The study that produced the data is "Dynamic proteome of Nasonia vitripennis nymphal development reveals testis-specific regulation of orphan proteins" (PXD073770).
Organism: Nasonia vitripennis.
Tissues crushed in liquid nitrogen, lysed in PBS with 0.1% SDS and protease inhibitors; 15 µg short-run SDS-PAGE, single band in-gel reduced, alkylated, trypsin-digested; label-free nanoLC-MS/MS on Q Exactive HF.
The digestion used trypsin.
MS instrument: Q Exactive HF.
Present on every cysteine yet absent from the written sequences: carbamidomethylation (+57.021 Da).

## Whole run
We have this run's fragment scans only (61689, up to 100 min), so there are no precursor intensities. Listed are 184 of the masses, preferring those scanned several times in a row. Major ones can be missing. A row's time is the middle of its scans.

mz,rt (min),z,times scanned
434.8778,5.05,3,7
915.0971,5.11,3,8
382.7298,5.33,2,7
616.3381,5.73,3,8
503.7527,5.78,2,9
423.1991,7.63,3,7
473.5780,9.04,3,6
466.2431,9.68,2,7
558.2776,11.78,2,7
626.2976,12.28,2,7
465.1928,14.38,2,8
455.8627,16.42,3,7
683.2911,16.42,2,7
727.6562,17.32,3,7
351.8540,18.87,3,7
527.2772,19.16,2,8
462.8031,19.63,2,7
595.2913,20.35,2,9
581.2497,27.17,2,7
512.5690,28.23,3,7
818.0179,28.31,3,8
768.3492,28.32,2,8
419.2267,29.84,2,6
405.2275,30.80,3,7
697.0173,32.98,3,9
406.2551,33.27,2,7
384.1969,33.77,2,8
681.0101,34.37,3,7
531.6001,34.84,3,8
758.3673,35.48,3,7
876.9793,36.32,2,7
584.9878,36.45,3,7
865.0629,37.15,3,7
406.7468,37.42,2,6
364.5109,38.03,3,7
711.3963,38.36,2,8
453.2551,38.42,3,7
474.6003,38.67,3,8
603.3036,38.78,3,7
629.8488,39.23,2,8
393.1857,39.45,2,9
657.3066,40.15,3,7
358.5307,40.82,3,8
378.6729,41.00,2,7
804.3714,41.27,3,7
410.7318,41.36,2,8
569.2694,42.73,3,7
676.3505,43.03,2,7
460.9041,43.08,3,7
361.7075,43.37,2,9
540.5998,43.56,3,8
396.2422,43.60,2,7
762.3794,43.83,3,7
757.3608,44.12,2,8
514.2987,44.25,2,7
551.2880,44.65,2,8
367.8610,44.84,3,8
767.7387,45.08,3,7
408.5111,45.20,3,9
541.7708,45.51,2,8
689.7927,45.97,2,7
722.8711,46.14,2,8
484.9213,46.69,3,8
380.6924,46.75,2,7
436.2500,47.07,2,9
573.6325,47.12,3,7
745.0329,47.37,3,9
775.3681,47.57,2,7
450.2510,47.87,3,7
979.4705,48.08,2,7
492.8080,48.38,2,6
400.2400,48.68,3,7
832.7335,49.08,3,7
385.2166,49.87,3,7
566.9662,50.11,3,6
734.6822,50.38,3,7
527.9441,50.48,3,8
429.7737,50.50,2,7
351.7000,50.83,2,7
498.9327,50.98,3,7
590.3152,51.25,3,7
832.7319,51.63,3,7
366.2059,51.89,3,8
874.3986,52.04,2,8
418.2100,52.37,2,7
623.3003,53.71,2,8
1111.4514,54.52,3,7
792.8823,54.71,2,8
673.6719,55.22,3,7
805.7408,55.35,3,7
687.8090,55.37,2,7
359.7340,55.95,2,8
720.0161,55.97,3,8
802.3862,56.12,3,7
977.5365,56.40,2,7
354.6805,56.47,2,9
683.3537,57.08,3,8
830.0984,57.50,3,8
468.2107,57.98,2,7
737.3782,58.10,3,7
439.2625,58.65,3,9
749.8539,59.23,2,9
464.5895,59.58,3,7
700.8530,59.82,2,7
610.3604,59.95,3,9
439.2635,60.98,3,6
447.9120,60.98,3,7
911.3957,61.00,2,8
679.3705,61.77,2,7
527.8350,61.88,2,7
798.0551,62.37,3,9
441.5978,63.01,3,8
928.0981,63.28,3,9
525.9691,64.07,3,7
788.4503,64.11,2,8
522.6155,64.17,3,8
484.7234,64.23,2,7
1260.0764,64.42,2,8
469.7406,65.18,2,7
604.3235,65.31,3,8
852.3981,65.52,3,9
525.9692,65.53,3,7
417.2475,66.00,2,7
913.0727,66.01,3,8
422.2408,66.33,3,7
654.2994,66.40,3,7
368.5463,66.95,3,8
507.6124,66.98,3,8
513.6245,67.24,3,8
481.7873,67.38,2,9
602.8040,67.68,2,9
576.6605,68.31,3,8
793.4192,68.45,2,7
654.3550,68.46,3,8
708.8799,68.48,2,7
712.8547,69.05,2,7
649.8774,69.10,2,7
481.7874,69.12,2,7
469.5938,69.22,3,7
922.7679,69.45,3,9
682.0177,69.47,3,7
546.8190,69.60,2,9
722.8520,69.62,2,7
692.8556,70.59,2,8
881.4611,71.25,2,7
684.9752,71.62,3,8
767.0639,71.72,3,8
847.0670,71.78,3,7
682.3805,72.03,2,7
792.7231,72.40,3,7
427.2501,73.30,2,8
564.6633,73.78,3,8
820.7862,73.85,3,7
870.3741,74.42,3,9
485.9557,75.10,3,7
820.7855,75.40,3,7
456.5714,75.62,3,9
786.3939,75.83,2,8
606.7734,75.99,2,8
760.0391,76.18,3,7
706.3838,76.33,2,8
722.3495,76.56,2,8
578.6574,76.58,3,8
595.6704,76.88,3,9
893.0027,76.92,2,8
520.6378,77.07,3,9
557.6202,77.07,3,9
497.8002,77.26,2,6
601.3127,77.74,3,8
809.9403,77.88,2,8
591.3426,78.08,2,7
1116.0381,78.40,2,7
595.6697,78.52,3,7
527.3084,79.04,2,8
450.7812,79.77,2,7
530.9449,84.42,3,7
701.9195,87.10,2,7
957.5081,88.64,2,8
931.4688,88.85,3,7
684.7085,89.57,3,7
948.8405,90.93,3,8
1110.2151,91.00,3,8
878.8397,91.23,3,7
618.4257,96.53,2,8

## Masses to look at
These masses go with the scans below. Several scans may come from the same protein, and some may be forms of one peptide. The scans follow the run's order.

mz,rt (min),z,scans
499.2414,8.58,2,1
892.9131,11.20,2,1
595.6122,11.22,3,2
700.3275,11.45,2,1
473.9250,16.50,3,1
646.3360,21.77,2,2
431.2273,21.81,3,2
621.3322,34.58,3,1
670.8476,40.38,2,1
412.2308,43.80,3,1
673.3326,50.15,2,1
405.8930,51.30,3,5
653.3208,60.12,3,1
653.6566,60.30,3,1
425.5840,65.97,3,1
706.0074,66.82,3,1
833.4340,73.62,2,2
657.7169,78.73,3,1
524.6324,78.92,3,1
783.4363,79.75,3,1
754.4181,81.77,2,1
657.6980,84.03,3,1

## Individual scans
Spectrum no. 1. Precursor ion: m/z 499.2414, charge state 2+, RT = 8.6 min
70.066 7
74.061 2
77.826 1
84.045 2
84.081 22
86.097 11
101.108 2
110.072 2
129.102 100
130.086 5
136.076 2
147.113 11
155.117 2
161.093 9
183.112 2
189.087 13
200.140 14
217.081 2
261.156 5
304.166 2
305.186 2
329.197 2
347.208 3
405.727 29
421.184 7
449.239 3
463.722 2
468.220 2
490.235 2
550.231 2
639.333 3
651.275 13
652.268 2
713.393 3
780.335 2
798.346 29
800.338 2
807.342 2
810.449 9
Top candidate: AKFTECNK - near certain
Peaks accounted for:
ion	m/z
Imm-T	74.06
Imm-E-H2O	84.05
Imm-K-NH3	84.08
Imm-K	101.11
y1-H2O	129.10
y1-NH3	130.09
y1	147.11
b2-NH3	183.11
b2	200.14
y2	261.16
b3-H2O	329.20
b3	347.21
y3	421.18
y7^2	463.72
parent-H2O^2	490.24
y4	550.23
y5	651.28
y6-H2O	780.34
y6	798.35

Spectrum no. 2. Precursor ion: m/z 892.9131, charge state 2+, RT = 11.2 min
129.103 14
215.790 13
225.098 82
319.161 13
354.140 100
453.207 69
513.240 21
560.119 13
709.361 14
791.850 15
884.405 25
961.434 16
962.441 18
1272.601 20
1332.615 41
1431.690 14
Top candidate: SHEVKQDGYEVGHDGK - very likely
Peaks accounted for:
ion	m/z
y1-H2O	129.10
b2	225.10
y3	319.16
b3	354.14
b4	453.21
y5	513.24
b6	709.36
parent-NH3^2	884.41
y9	961.43
y9 isotope	962.44
y12	1332.62
y13	1431.69

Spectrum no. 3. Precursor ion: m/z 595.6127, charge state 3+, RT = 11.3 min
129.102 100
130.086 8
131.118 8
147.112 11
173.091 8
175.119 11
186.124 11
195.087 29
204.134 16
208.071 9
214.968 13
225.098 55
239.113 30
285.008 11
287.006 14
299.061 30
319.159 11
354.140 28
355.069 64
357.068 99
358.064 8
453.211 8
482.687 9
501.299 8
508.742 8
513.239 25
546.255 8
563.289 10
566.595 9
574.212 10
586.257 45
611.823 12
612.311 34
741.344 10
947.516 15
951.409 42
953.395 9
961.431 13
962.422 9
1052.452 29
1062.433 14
The same neutral mass as scan 2, at another charge and at about the same time. Shared peaks include that scan's b2, b3, b4, y3, y5 and y9.
Top candidate: SHEVKQDGYEVGHDGK - near certain
Peaks accounted for:
ion	m/z
y1-H2O	129.10
y1-NH3	130.09
y1	147.11
y2-H2O	186.12
y2	204.13
b2	225.10
y3	319.16
b3	354.14
b4	453.21
y5	513.24
b5-H2O	563.29
y15^3	566.60
y6	612.31
y7	741.34
y9	961.43

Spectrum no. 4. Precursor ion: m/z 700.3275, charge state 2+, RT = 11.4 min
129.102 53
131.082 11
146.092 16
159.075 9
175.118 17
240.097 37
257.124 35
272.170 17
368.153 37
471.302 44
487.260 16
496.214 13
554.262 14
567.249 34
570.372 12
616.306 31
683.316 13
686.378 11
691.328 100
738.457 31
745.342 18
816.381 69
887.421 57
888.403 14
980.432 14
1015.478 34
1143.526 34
Top candidate: QQQQAAEESGAPR - very likely
Peaks accounted for:
ion	m/z
y1	175.12
b2-NH3	240.10
b2	257.12
y2	272.17
b3-NH3	368.15
y5	487.26
b4-NH3	496.21
b5-NH3	567.25
y6	616.31
parent-H2O^2	691.33
y7	745.34
y8	816.38
y9	887.42
y10	1015.48
y11	1143.53

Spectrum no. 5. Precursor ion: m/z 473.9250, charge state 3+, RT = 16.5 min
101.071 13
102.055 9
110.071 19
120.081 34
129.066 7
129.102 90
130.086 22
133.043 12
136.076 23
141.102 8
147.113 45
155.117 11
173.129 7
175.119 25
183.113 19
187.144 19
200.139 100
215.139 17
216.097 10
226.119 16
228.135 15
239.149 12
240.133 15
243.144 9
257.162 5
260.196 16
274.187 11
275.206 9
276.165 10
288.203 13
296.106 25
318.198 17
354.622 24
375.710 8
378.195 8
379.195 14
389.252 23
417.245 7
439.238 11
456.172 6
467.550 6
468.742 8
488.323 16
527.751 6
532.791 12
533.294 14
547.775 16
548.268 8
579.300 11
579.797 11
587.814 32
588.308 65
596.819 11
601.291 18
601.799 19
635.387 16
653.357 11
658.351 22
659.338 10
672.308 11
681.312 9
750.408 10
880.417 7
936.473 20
Top candidate: NIQKGEDFVNKK - near certain
Peaks accounted for:
ion	m/z
Imm-Q	101.07
Imm-E	102.06
Imm-F	120.08
y1-H2O	129.10
y1-NH3	130.09
y1	147.11
a2	200.14
b2	228.14
int NK	243.14
int QK	257.16
y2	275.21
y5^2	318.20
y6^2	375.71
y3	389.25
y8^2	468.74
y4	488.32
y9^2	532.79
y9^2 isotope	533.29
y10-H2O^2	587.81
y10-NH3^2	588.31
y10^2	596.82
y5	635.39
y11^2	653.36
y6	750.41
y8	936.47

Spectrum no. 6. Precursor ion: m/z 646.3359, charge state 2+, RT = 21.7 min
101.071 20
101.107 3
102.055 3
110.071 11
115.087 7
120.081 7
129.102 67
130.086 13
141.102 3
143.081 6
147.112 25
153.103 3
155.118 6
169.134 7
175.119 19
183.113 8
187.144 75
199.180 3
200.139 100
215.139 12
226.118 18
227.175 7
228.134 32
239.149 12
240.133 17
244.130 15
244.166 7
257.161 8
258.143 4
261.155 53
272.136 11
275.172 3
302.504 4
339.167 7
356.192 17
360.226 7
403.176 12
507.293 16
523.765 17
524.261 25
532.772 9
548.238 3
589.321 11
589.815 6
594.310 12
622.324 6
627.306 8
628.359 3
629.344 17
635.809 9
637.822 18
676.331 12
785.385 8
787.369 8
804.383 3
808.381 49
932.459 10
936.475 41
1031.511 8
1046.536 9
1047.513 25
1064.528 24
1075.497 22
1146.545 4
Compared with scan 5, this peptide measures about 128.10 Da lighter. Recurring here: scan 5's b2 and y1. Moved by the same mass: scan 5's y3 to 261.16 (y2 here), y4 to 360.23 (y3 here), y5 to 507.29 (y4 here), y6 to 622.32 (y5 here), y8 to 808.38 (y7 here).
Top candidate: NIQKGEDFVNK - near certain
Peaks accounted for:
ion	m/z
Imm-Q	101.07
Imm-K	101.11
Imm-E	102.06
Imm-F	120.08
y1-H2O	129.10
y1-NH3	130.09
y1	147.11
a2	200.14
b2	228.13
y2-NH3	244.13
int QK	257.16
y2	261.16
b3-NH3	339.17
b3	356.19
y3	360.23
y4	507.29
y9-H2O^2	523.77
y9-NH3^2	524.26
y9^2	532.77
y10^2	589.32
y5	622.32
parent-NH3^2	637.82
b7	785.39
y7	808.38
b8	932.46
y8	936.48
b9	1031.51
y9-H2O	1046.54
y9-NH3	1047.51
y9	1064.53

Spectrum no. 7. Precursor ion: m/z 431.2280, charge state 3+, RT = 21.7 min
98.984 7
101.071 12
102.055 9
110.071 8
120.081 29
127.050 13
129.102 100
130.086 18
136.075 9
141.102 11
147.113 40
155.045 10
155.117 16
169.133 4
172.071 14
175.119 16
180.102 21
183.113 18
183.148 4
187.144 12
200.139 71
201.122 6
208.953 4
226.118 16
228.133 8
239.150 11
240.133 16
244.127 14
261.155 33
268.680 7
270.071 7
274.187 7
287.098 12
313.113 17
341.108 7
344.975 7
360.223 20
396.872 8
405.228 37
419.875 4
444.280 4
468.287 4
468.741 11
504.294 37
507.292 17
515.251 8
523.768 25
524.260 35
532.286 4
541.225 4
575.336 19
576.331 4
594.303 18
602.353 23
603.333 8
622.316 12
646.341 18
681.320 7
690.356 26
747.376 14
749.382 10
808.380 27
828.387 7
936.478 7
Same neutral mass as scan 6, at another charge and at about the same time. The peaks in common include that scan's b2, y1, y2, y3, y4, y5, y7 and y8.
Top candidate: NIQKGEDFVNK - near certain
Peaks accounted for:
ion	m/z
Imm-Q	101.07
Imm-E	102.06
Imm-F	120.08
y1-H2O	129.10
y1-NH3	130.09
y1	147.11
a2	200.14
b2	228.13
y2-NH3	244.13
y2	261.16
y3	360.22
y8^2	468.74
y4	507.29
y9-H2O^2	523.77
y9-NH3^2	524.26
y5	622.32
y7	808.38
y8	936.48

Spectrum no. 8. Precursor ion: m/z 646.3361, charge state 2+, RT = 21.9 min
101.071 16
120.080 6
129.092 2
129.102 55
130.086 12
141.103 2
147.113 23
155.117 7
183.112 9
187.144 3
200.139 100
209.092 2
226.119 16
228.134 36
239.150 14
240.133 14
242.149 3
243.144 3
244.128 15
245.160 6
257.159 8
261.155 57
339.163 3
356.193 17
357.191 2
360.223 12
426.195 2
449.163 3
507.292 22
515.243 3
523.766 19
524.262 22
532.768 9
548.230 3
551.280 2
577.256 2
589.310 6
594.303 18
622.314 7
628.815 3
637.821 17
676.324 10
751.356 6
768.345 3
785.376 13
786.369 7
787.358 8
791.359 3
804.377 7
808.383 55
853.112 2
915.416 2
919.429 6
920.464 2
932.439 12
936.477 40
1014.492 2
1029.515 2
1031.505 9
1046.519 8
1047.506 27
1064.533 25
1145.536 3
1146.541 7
The same precursor as scan 6 and at about the same time. Shared peaks include scan 6's y3, y4, y5, y7, y8, y9, y9^2 and y10^2.
Top candidate: NIQKGEDFVNK - near certain
Peaks accounted for:
ion	m/z
Imm-Q	101.07
Imm-F	120.08
y1-H2O	129.10
y1-NH3	130.09
y1	147.11
a2	200.14
b2	228.13
int IQ	242.15
y2-H2O	243.14
y2-NH3	244.13
int QK	257.16
y2	261.16
b3-NH3	339.16
b3	356.19
y3	360.22
int GEDF	449.16
y4	507.29
y9-H2O^2	523.77
y9-NH3^2	524.26
y9^2	532.77
y10^2	589.31
y5	622.31
parent-NH3^2	637.82
y6	751.36
b7-NH3	768.35
b7	785.38
y7-NH3	791.36
y7	808.38
b8-NH3	915.42
b8	932.44
y8	936.48
b9-NH3	1014.49
b9	1031.51
y9-H2O	1046.52
y9-NH3	1047.51
y9	1064.53

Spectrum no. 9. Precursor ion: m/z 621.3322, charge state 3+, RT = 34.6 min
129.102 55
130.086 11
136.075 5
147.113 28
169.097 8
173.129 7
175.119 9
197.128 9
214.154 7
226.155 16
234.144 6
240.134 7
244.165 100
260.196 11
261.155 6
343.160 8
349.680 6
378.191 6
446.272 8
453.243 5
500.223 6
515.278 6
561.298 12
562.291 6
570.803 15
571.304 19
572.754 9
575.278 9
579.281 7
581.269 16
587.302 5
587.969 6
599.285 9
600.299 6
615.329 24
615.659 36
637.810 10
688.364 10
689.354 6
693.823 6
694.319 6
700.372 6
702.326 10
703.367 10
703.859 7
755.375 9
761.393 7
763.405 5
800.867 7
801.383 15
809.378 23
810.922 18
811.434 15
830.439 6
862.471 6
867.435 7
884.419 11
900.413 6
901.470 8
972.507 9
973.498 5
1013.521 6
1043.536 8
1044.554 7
Top candidate: QLVARPDVVEGHDVTAR - near certain
Peaks accounted for:
ion	m/z
y1	175.12
a2	214.15
y6^2	349.68
y7^2	378.19
y4	446.27
y5	561.30
y11^2	599.29
parent-H2O^3	615.33
parent-NH3^3	615.66
y7	755.38
y14^2	761.39
b7-NH3	763.41
y15^2	810.92
b8-NH3	862.47
y8	884.42

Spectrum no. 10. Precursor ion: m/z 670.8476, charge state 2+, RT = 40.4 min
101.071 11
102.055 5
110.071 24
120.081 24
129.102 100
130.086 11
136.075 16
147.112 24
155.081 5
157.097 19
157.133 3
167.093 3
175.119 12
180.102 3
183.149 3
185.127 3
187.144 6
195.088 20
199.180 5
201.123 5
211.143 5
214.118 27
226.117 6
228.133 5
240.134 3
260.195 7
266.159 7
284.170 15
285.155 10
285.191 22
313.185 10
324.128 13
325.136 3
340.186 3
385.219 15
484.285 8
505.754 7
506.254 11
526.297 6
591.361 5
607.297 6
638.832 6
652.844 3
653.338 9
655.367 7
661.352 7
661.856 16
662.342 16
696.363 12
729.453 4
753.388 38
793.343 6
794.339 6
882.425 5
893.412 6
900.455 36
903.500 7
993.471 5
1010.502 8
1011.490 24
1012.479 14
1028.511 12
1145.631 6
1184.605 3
Top candidate: GVGVQFGPDVTHK - very likely
Peaks accounted for:
ion	m/z
Imm-Q	101.07
Imm-H	110.07
Imm-F	120.08
a2	129.10
y1-NH3	130.09
y1	147.11
int GP	155.08
b2	157.10
int VT	201.12
b3	214.12
int VQ	228.13
y2-H2O	266.16
y2	284.17
int GVQ	285.16
a4	285.19
b4	313.19
y3	385.22
y4	484.29
y9-H2O^2	505.75
parent-NH3^2	662.34
y6	696.36
y7	753.39
y8	900.46
y9-H2O	1010.50
y9-NH3	1011.49
y9	1028.51
y11	1184.61

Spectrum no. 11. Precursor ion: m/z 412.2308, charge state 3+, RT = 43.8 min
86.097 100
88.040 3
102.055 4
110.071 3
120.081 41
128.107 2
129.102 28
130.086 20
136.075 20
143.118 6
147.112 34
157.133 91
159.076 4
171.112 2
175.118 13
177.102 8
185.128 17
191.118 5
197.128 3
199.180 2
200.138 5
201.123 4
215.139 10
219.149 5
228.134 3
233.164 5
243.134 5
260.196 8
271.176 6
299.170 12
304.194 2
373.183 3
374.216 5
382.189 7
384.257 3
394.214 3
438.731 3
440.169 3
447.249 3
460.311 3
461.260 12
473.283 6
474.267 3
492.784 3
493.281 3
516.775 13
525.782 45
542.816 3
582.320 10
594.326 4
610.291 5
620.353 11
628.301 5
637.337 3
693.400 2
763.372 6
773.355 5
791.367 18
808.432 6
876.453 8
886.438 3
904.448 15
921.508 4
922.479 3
Top candidate: AIELDRNYLK - near certain
Peaks accounted for:
ion	m/z
Imm-L/I	86.10
Imm-D	88.04
Imm-E	102.06
y1-H2O	129.10
y1-NH3	130.09
Imm-Y	136.08
y1	147.11
a2	157.13
b2	185.13
int IE-CO	215.14
int IE	243.13
y2	260.20
y7^2	461.26
y8-H2O^2	516.78
y8^2	525.78
y9^2	582.32
y5	693.40
y6	808.43
y7	921.51

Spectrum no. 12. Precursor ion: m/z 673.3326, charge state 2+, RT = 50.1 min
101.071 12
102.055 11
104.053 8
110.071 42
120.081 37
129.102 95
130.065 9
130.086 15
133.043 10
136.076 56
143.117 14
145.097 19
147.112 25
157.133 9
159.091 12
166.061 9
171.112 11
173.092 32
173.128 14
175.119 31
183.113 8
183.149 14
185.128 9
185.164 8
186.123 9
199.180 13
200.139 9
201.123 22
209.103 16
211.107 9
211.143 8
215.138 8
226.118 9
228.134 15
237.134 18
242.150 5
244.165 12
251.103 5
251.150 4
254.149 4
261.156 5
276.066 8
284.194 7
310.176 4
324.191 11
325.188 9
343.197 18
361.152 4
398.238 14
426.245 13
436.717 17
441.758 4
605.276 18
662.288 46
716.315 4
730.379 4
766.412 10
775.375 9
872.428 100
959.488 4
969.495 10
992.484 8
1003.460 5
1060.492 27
Top candidate: TALGMPIGPSCNK - near certain
Peaks accounted for:
ion	m/z
Imm-M	104.05
y1-H2O	129.10
y1-NH3	130.09
Imm-C(cam)	133.04
a2	145.10
y1	147.11
b2	173.09
int ALG	242.15
y2	261.16
b4-H2O	325.19
b4	343.20
y8^2	436.72
y5	605.28
y6	662.29
y7	775.38
y8	872.43
y9	1003.46
y10	1060.49

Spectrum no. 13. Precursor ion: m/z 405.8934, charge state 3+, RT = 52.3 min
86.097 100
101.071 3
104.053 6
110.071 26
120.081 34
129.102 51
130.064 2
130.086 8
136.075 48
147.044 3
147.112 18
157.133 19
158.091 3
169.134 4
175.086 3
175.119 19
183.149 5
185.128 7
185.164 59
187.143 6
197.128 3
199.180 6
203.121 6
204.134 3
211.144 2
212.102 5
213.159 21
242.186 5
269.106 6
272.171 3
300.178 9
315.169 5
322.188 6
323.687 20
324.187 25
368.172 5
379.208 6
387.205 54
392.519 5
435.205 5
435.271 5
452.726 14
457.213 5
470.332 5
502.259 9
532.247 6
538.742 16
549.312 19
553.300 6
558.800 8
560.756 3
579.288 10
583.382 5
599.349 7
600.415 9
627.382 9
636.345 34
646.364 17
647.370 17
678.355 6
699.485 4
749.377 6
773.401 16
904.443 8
Top candidate: VLVMHGGLFSR - near certain
Peaks accounted for:
ion	m/z
Imm-L/I	86.10
Imm-M	104.05
Imm-H	110.07
Imm-F	120.08
y1-NH3	158.09
y1	175.12
a2	185.16
b2	213.16
int MH	269.11
int VMH	368.17
y7^2	387.21
y8^2	452.73
y9^2	502.26
y10^2	558.80
y6	636.35
y7	773.40
y8	904.44

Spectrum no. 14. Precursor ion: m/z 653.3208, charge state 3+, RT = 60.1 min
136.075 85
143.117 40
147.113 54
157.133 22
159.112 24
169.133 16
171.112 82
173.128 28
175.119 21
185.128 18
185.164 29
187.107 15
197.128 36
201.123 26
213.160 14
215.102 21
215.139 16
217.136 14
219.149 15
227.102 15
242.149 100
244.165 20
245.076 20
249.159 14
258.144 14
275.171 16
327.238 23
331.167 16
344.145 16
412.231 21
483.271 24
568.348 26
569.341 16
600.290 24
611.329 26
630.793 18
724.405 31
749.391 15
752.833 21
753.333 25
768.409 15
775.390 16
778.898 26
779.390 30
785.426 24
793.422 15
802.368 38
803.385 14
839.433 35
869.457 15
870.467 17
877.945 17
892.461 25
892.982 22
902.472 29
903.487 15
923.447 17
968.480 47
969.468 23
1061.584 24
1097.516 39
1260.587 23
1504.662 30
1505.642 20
Top candidate: LGALVDEYEEDIQAHQK - near certain
Peaks accounted for:
ion	m/z
Imm-Y	136.08
a2	143.12
y1	147.11
int AL-CO	157.13
b2	171.11
int AL	185.13
int LV-CO	185.16
int VD-CO	187.11
int LV	213.16
int VD	215.10
b3	242.15
int DE	245.08
y2-NH3	258.14
y2	275.17
int VDE	344.15
y3	412.23
y4	483.27
y5	611.33
y10^2	630.79
y6	724.41
y12^2	752.83
y12^2 isotope	753.33
y13^2	802.37
y7	839.43
y8	968.48
y9	1097.52
y10	1260.59
y12	1504.66

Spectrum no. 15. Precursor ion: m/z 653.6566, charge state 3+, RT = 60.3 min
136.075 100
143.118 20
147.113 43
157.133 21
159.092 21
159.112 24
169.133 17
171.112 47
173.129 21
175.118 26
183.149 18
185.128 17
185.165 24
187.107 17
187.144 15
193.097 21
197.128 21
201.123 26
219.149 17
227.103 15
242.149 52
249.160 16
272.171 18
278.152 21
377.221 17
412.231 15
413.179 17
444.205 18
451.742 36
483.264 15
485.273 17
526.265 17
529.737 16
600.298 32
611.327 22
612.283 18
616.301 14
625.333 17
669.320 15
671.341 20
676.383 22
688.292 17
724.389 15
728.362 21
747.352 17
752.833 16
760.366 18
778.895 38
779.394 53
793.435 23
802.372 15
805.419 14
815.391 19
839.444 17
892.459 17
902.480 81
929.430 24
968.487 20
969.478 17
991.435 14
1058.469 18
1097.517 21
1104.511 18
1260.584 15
Top candidate: LGALVDEYEEDIQAHQK selected as M+1 - near certain
Peaks accounted for:
ion	m/z
Imm-Y	136.08
a2	143.12
y1	147.11
b2	171.11
b3	242.15
y3	412.23
y4	483.26
y5	611.33
y12^2	752.83
y13^2	802.37
y7	839.44
y8	968.49
y9	1097.52
y10	1260.58

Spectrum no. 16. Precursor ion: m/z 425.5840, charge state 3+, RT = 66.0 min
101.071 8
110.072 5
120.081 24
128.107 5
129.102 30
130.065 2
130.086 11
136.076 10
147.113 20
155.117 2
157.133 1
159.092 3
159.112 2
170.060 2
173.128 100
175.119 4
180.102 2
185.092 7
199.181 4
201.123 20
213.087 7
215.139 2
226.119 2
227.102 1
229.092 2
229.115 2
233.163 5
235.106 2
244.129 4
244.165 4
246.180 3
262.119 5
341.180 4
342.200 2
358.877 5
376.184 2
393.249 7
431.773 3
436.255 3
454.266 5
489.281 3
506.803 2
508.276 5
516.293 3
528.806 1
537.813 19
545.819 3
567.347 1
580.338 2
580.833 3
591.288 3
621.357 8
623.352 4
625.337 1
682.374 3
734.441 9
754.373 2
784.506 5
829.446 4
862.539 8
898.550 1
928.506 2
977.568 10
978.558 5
Top candidate: TVPDKLLDFVK - near certain
Peaks accounted for:
ion	m/z
Imm-F	120.08
y1-H2O	129.10
y1-NH3	130.09
y1	147.11
a2	173.13
int PD-CO	185.09
b2	201.12
int PD	213.09
int DK	244.13
y2	246.18
int PDK	341.18
int LLD	342.20
y9^3	358.88
int LDF	376.18
y3	393.25
y7^2	431.77
int PDKL	454.27
y8^2	489.28
y4	508.28
y9-H2O^2	528.81
y9^2	537.81
int PDKLL	567.35
y5	621.36
int PDKLLD	682.37
y6	734.44
y7	862.54
y8	977.57

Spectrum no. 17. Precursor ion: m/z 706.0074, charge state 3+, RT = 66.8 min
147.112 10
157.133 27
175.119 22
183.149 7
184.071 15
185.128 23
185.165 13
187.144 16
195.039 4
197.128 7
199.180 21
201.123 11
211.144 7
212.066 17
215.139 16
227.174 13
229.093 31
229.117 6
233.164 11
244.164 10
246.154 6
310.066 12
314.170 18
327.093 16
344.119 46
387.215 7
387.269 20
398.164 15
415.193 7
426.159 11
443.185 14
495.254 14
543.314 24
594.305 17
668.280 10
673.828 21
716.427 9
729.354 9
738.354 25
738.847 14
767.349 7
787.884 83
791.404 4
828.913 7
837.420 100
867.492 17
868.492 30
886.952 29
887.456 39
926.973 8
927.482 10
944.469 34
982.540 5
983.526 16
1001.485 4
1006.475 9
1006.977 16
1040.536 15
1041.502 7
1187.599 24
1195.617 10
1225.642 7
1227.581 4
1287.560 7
Top candidate: NNDVVVELEDTDRDDVLR - near certain
Peaks accounted for:
ion	m/z
y1	175.12
int VE-CO	201.12
b2-NH3	212.07
b2	229.09
int VE	229.12
int DVV	314.17
b3-NH3	327.09
b3	344.12
y6^2	387.22
y3	387.27
a4	415.19
b4-NH3	426.16
b4	443.19
y8^2	495.25
y11^2	673.83
y12-H2O^2	729.35
y12^2	738.35
y13^2	787.88
y14-NH3^2	828.91
y14^2	837.42
y15^2	886.95
y15^2 isotope	887.46
y16^2	944.47
y17^2	1001.49

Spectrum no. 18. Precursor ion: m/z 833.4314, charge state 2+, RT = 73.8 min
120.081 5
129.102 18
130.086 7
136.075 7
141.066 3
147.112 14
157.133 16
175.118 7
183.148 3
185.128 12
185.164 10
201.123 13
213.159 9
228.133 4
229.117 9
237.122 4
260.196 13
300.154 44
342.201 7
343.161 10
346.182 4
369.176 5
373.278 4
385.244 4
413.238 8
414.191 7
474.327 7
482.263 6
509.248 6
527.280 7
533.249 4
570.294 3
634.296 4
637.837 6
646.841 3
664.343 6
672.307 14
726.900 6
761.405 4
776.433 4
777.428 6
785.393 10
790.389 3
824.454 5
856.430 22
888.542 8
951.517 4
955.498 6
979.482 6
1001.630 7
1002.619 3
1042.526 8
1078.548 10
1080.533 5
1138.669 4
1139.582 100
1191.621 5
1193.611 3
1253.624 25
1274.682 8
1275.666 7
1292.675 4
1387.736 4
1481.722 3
Top candidate: AIDLNPSVAIYYGNR - near certain
Peaks accounted for:
ion	m/z
Imm-Y	136.08
a2	157.13
y1	175.12
b2	185.13
int ID-CO	201.12
int LN	228.13
int ID	229.12
b3	300.15
int DLN	343.16
y3	346.18
a4	385.24
b4	413.24
y4	509.25
b5	527.28
y10^2	570.29
y5	672.31
y6	785.39
y7	856.43
y8	955.50
y9	1042.53
y10	1139.58
y11	1253.62
y13	1481.72
Probable co-eluting peptide: IVEANHLSDVITILK [z=2] - y1 147.11, b2 213.16, y2 260.20, b3 342.20, y3 373.28, y4 474.33, b6 664.34, b7 777.43, y8 888.54, b9 979.48, b10 1078.55, b12 1292.68

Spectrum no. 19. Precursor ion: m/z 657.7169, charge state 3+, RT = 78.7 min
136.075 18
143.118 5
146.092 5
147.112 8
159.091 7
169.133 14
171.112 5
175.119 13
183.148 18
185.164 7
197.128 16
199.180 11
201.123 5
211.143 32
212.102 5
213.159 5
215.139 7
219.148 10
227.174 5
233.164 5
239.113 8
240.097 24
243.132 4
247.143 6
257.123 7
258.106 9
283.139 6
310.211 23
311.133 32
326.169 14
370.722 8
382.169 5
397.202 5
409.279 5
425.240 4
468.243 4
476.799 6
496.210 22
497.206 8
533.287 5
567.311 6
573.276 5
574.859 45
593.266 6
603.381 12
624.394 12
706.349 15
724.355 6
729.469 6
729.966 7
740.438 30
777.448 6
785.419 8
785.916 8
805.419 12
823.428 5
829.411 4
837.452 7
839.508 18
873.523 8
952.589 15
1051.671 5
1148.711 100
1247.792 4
Top candidate: QQAADPLVPVLVHTTLIR - near certain
Peaks accounted for:
ion	m/z
int VP-CO	169.13
y1	175.12
int PL-CO	183.15
int LV-CO	185.16
int VP	197.13
int LI-CO	199.18
int PL	211.14
int LV	213.16
int TL	215.14
int LI	227.17
b2-H2O	239.11
b2-NH3	240.10
b2	257.12
int AAD	258.11
int PLV	310.21
b3-NH3	311.13
int DPL	326.17
y6^2	370.72
b4-NH3	382.17
int LVPV	409.28
int DPLV	425.24
y8^2	476.80
b5-H2O	496.21
y10^2	574.86
b6-H2O	593.27
y5	603.38
y11^2	624.39
b7-H2O	706.35
b7	724.36
y6	740.44
b8-H2O	805.42
b8	823.43
y7	839.51
y8	952.59
y10	1148.71

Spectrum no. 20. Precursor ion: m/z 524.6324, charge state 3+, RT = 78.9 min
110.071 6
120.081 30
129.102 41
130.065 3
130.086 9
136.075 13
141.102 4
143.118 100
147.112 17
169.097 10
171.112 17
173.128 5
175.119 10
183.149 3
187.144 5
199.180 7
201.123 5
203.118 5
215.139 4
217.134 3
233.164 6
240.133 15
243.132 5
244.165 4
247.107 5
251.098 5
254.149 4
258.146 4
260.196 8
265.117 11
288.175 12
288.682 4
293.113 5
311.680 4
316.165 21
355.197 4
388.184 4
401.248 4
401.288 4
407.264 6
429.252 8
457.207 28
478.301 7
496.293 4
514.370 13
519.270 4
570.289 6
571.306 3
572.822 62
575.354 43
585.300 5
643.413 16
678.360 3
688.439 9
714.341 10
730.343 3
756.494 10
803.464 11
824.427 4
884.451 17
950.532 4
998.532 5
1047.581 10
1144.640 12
Top candidate: GIEKPPFDLPAFIK - near certain
Peaks accounted for:
ion	m/z
Imm-F	120.08
y1-H2O	129.10
y1-NH3	130.09
int PA-CO	141.10
a2	143.12
y1	147.11
int PA	169.10
b2	171.11
int IE-CO	215.14
int EK-H2O	240.13
int IE	243.13
b5-H2O^2	254.15
int EK	258.15
y2	260.20
b6^2	311.68
int PAF	316.17
int EKP	355.20
y3	407.26
int LPAF	429.25
int PPFD	457.21
y4	478.30
int PPFDL	570.29
y10^2	572.82
y5	575.35
y6	688.44
y7	803.46
b8	884.45
y8	950.53
y9	1047.58
y10	1144.64

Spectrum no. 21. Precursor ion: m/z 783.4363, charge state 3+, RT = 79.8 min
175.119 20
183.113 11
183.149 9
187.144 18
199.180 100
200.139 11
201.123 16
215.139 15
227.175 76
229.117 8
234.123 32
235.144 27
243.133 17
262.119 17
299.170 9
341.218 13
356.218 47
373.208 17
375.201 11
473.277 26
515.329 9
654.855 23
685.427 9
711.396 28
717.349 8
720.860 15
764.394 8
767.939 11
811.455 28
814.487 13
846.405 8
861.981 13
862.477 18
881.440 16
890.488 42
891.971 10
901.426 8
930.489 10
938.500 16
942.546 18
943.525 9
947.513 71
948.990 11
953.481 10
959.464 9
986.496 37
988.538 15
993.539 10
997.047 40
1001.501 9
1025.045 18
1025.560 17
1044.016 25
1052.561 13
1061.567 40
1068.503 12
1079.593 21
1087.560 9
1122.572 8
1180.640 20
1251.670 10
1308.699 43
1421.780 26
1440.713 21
Top candidate: LLEVNGTSILGATHQEAVNILR - near certain
Peaks accounted for:
ion	m/z
y1	175.12
int SI-H2O	183.11
a2	199.18
int SI	201.12
int LE-CO	215.14
b2	227.18
int EV	229.12
int LE	243.13
int NIL	341.22
b3	356.22
y4	515.33
y12^2	654.86
y6	685.43
y13^2	711.40
y14^2	767.94
y15^2	811.46
y7	814.49
y16^2	861.98
y16^2 isotope	862.48
y17^2	890.49
y18-H2O^2	938.50
y8	942.55
y18^2	947.51
y19-NH3^2	988.54
y19^2	997.05
y20-H2O^2	1052.56
y20^2	1061.57
y9	1079.59
y10	1180.64
y11	1251.67
y12	1308.70
y13	1421.78

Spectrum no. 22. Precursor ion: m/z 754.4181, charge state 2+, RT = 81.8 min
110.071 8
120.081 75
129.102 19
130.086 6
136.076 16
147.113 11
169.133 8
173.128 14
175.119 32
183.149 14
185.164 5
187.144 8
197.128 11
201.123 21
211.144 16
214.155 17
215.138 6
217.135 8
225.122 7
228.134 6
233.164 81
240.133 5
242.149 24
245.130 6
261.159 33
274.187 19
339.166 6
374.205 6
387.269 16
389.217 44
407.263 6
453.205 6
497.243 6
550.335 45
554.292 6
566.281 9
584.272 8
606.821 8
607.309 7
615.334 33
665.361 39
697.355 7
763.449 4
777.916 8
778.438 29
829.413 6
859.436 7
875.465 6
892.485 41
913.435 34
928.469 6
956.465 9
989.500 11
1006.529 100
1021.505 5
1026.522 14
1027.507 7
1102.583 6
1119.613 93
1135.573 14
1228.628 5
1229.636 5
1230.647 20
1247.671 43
Top candidate: FLQLNNLDYIVR - near certain
Peaks accounted for:
ion	m/z
Imm-F	120.08
Imm-Y	136.08
y1	175.12
int LQ-CO	214.16
int LN	228.13
a2	233.16
int LQ	242.15
b2	261.16
y2	274.19
y3	387.27
b3	389.22
y4	550.34
y10-H2O^2	615.33
y5	665.36
y6	778.44
y7-NH3	875.47
y7	892.49
y8-NH3	989.50
y8	1006.53
y9-NH3	1102.58
y9	1119.61
y10-NH3	1230.65
y10	1247.67

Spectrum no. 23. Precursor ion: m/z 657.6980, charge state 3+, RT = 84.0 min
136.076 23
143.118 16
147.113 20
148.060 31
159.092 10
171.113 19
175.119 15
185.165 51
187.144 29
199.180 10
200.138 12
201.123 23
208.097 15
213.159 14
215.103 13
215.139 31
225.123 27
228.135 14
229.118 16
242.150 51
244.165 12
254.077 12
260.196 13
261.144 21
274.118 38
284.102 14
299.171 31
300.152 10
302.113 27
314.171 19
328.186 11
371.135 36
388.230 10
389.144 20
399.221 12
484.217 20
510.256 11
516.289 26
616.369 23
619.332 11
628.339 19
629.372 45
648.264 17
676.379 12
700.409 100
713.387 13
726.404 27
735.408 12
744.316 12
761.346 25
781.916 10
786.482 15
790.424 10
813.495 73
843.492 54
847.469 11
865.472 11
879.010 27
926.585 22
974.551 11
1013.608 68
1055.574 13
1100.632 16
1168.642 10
Top candidate: LQGLLDYIDKVHTITLE - very likely
Peaks accounted for:
ion	m/z
Imm-Y	136.08
y1	148.06
b2-NH3	225.12
b2	242.15
y2	261.14
b3	299.17
y6	713.39
b15-NH3^2	847.47
y15^2	865.47
y9	1055.57

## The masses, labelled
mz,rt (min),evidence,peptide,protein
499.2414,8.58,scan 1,AKFTECNK,Serine/threonine-protein phosphatase 5 (A0A7M7J009)
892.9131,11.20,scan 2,SHEVKQDGYEVGHDGK,Serine/threonine-protein phosphatase 5 (A0A7M7J009)
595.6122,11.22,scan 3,SHEVKQDGYEVGHDGK,Serine/threonine-protein phosphatase 5 (A0A7M7J009)
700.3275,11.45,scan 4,QQQQAAEESGAPR,PSP proline-rich domain-containing protein (A0A7M7H918)
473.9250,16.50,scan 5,NIQKGEDFVNKK,Malate dehydrogenase (A0A7M7Q803)
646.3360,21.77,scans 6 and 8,NIQKGEDFVNK,Malate dehydrogenase (A0A7M7Q803)
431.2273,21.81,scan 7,NIQKGEDFVNK,Malate dehydrogenase (A0A7M7Q803)
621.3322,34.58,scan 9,QLVARPDVVEGHDVTAR,PSP proline-rich domain-containing protein (A0A7M7H918)
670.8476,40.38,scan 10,GVGVQFGPDVTHK,Serine/threonine-protein phosphatase 5 (A0A7M7J009)
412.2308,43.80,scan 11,AIELDRNYLK,Serine/threonine-protein phosphatase 5 (A0A7M7J009)
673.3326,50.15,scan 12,TALGMPIGPSCNK,PSP proline-rich domain-containing protein (A0A7M7H918)
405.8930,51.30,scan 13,VLVMHGGLFSR,Serine/threonine-protein phosphatase 5 (A0A7M7J009)
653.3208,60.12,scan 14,LGALVDEYEEDIQAHQK,PSP proline-rich domain-containing protein (A0A7M7H918)
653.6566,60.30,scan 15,LGALVDEYEEDIQAHQK selected as M+1,PSP proline-rich domain-containing protein (A0A7M7H918)
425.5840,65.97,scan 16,TVPDKLLDFVK,PDZ domain-containing protein (A0A7M7IQK8)
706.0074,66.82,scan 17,NNDVVVELEDTDRDDVLR,BAG family molecular chaperone regulator 2 (A0A7M7LJ54)
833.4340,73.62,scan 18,AIDLNPSVAIYYGNR,Serine/threonine-protein phosphatase 5 (A0A7M7J009)
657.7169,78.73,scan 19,QQAADPLVPVLVHTTLIR,PDZ domain-containing protein (A0A7M7IQK8)
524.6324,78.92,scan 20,GIEKPPFDLPAFIK,PSP proline-rich domain-containing protein (A0A7M7H918)
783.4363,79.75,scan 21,LLEVNGTSILGATHQEAVNILR,PDZ domain-containing protein (A0A7M7IQK8)
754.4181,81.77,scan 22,FLQLNNLDYIVR,Serine/threonine-protein phosphatase 5 (A0A7M7J009)
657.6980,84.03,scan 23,LQGLLDYIDKVHTITLE,BAG family molecular chaperone regulator 2 (A0A7M7LJ54)

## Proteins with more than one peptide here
- Scans 1, 2, 3, 10, 11, 13, 18 and 22: 7 peptides of Serine/threonine-protein phosphatase 5 (100119577, A0A7M7J009). These scans cover residues 46-60, 80-89, 126-133, 340-350 and 393-433 of its 490 residues.
- Scans 4, 9, 12, 14, 15 and 20: 5 peptides of PSP proline-rich domain-containing protein (100118690, A0A7M7H918). These scans cover residues 140-169, 188-204, 237-250 and 336-348 of its 632 residues.
- Scans 5, 6, 7 and 8: 2 peptides of Malate dehydrogenase (A0A7M7Q803). These scans cover residues 329-340 of its 341 residues.
- Scans 16, 19 and 21: 3 peptides of PDZ domain-containing protein (A0A7M7IQK8). These scans cover residues 902-919, 1419-1440 and 1541-1551 of its 2182 residues.
- Scans 17 and 23: 2 peptides of BAG family molecular chaperone regulator 2 (A0A7M7LJ54). These scans cover residues 80-97 and 188-204 of its 204 residues.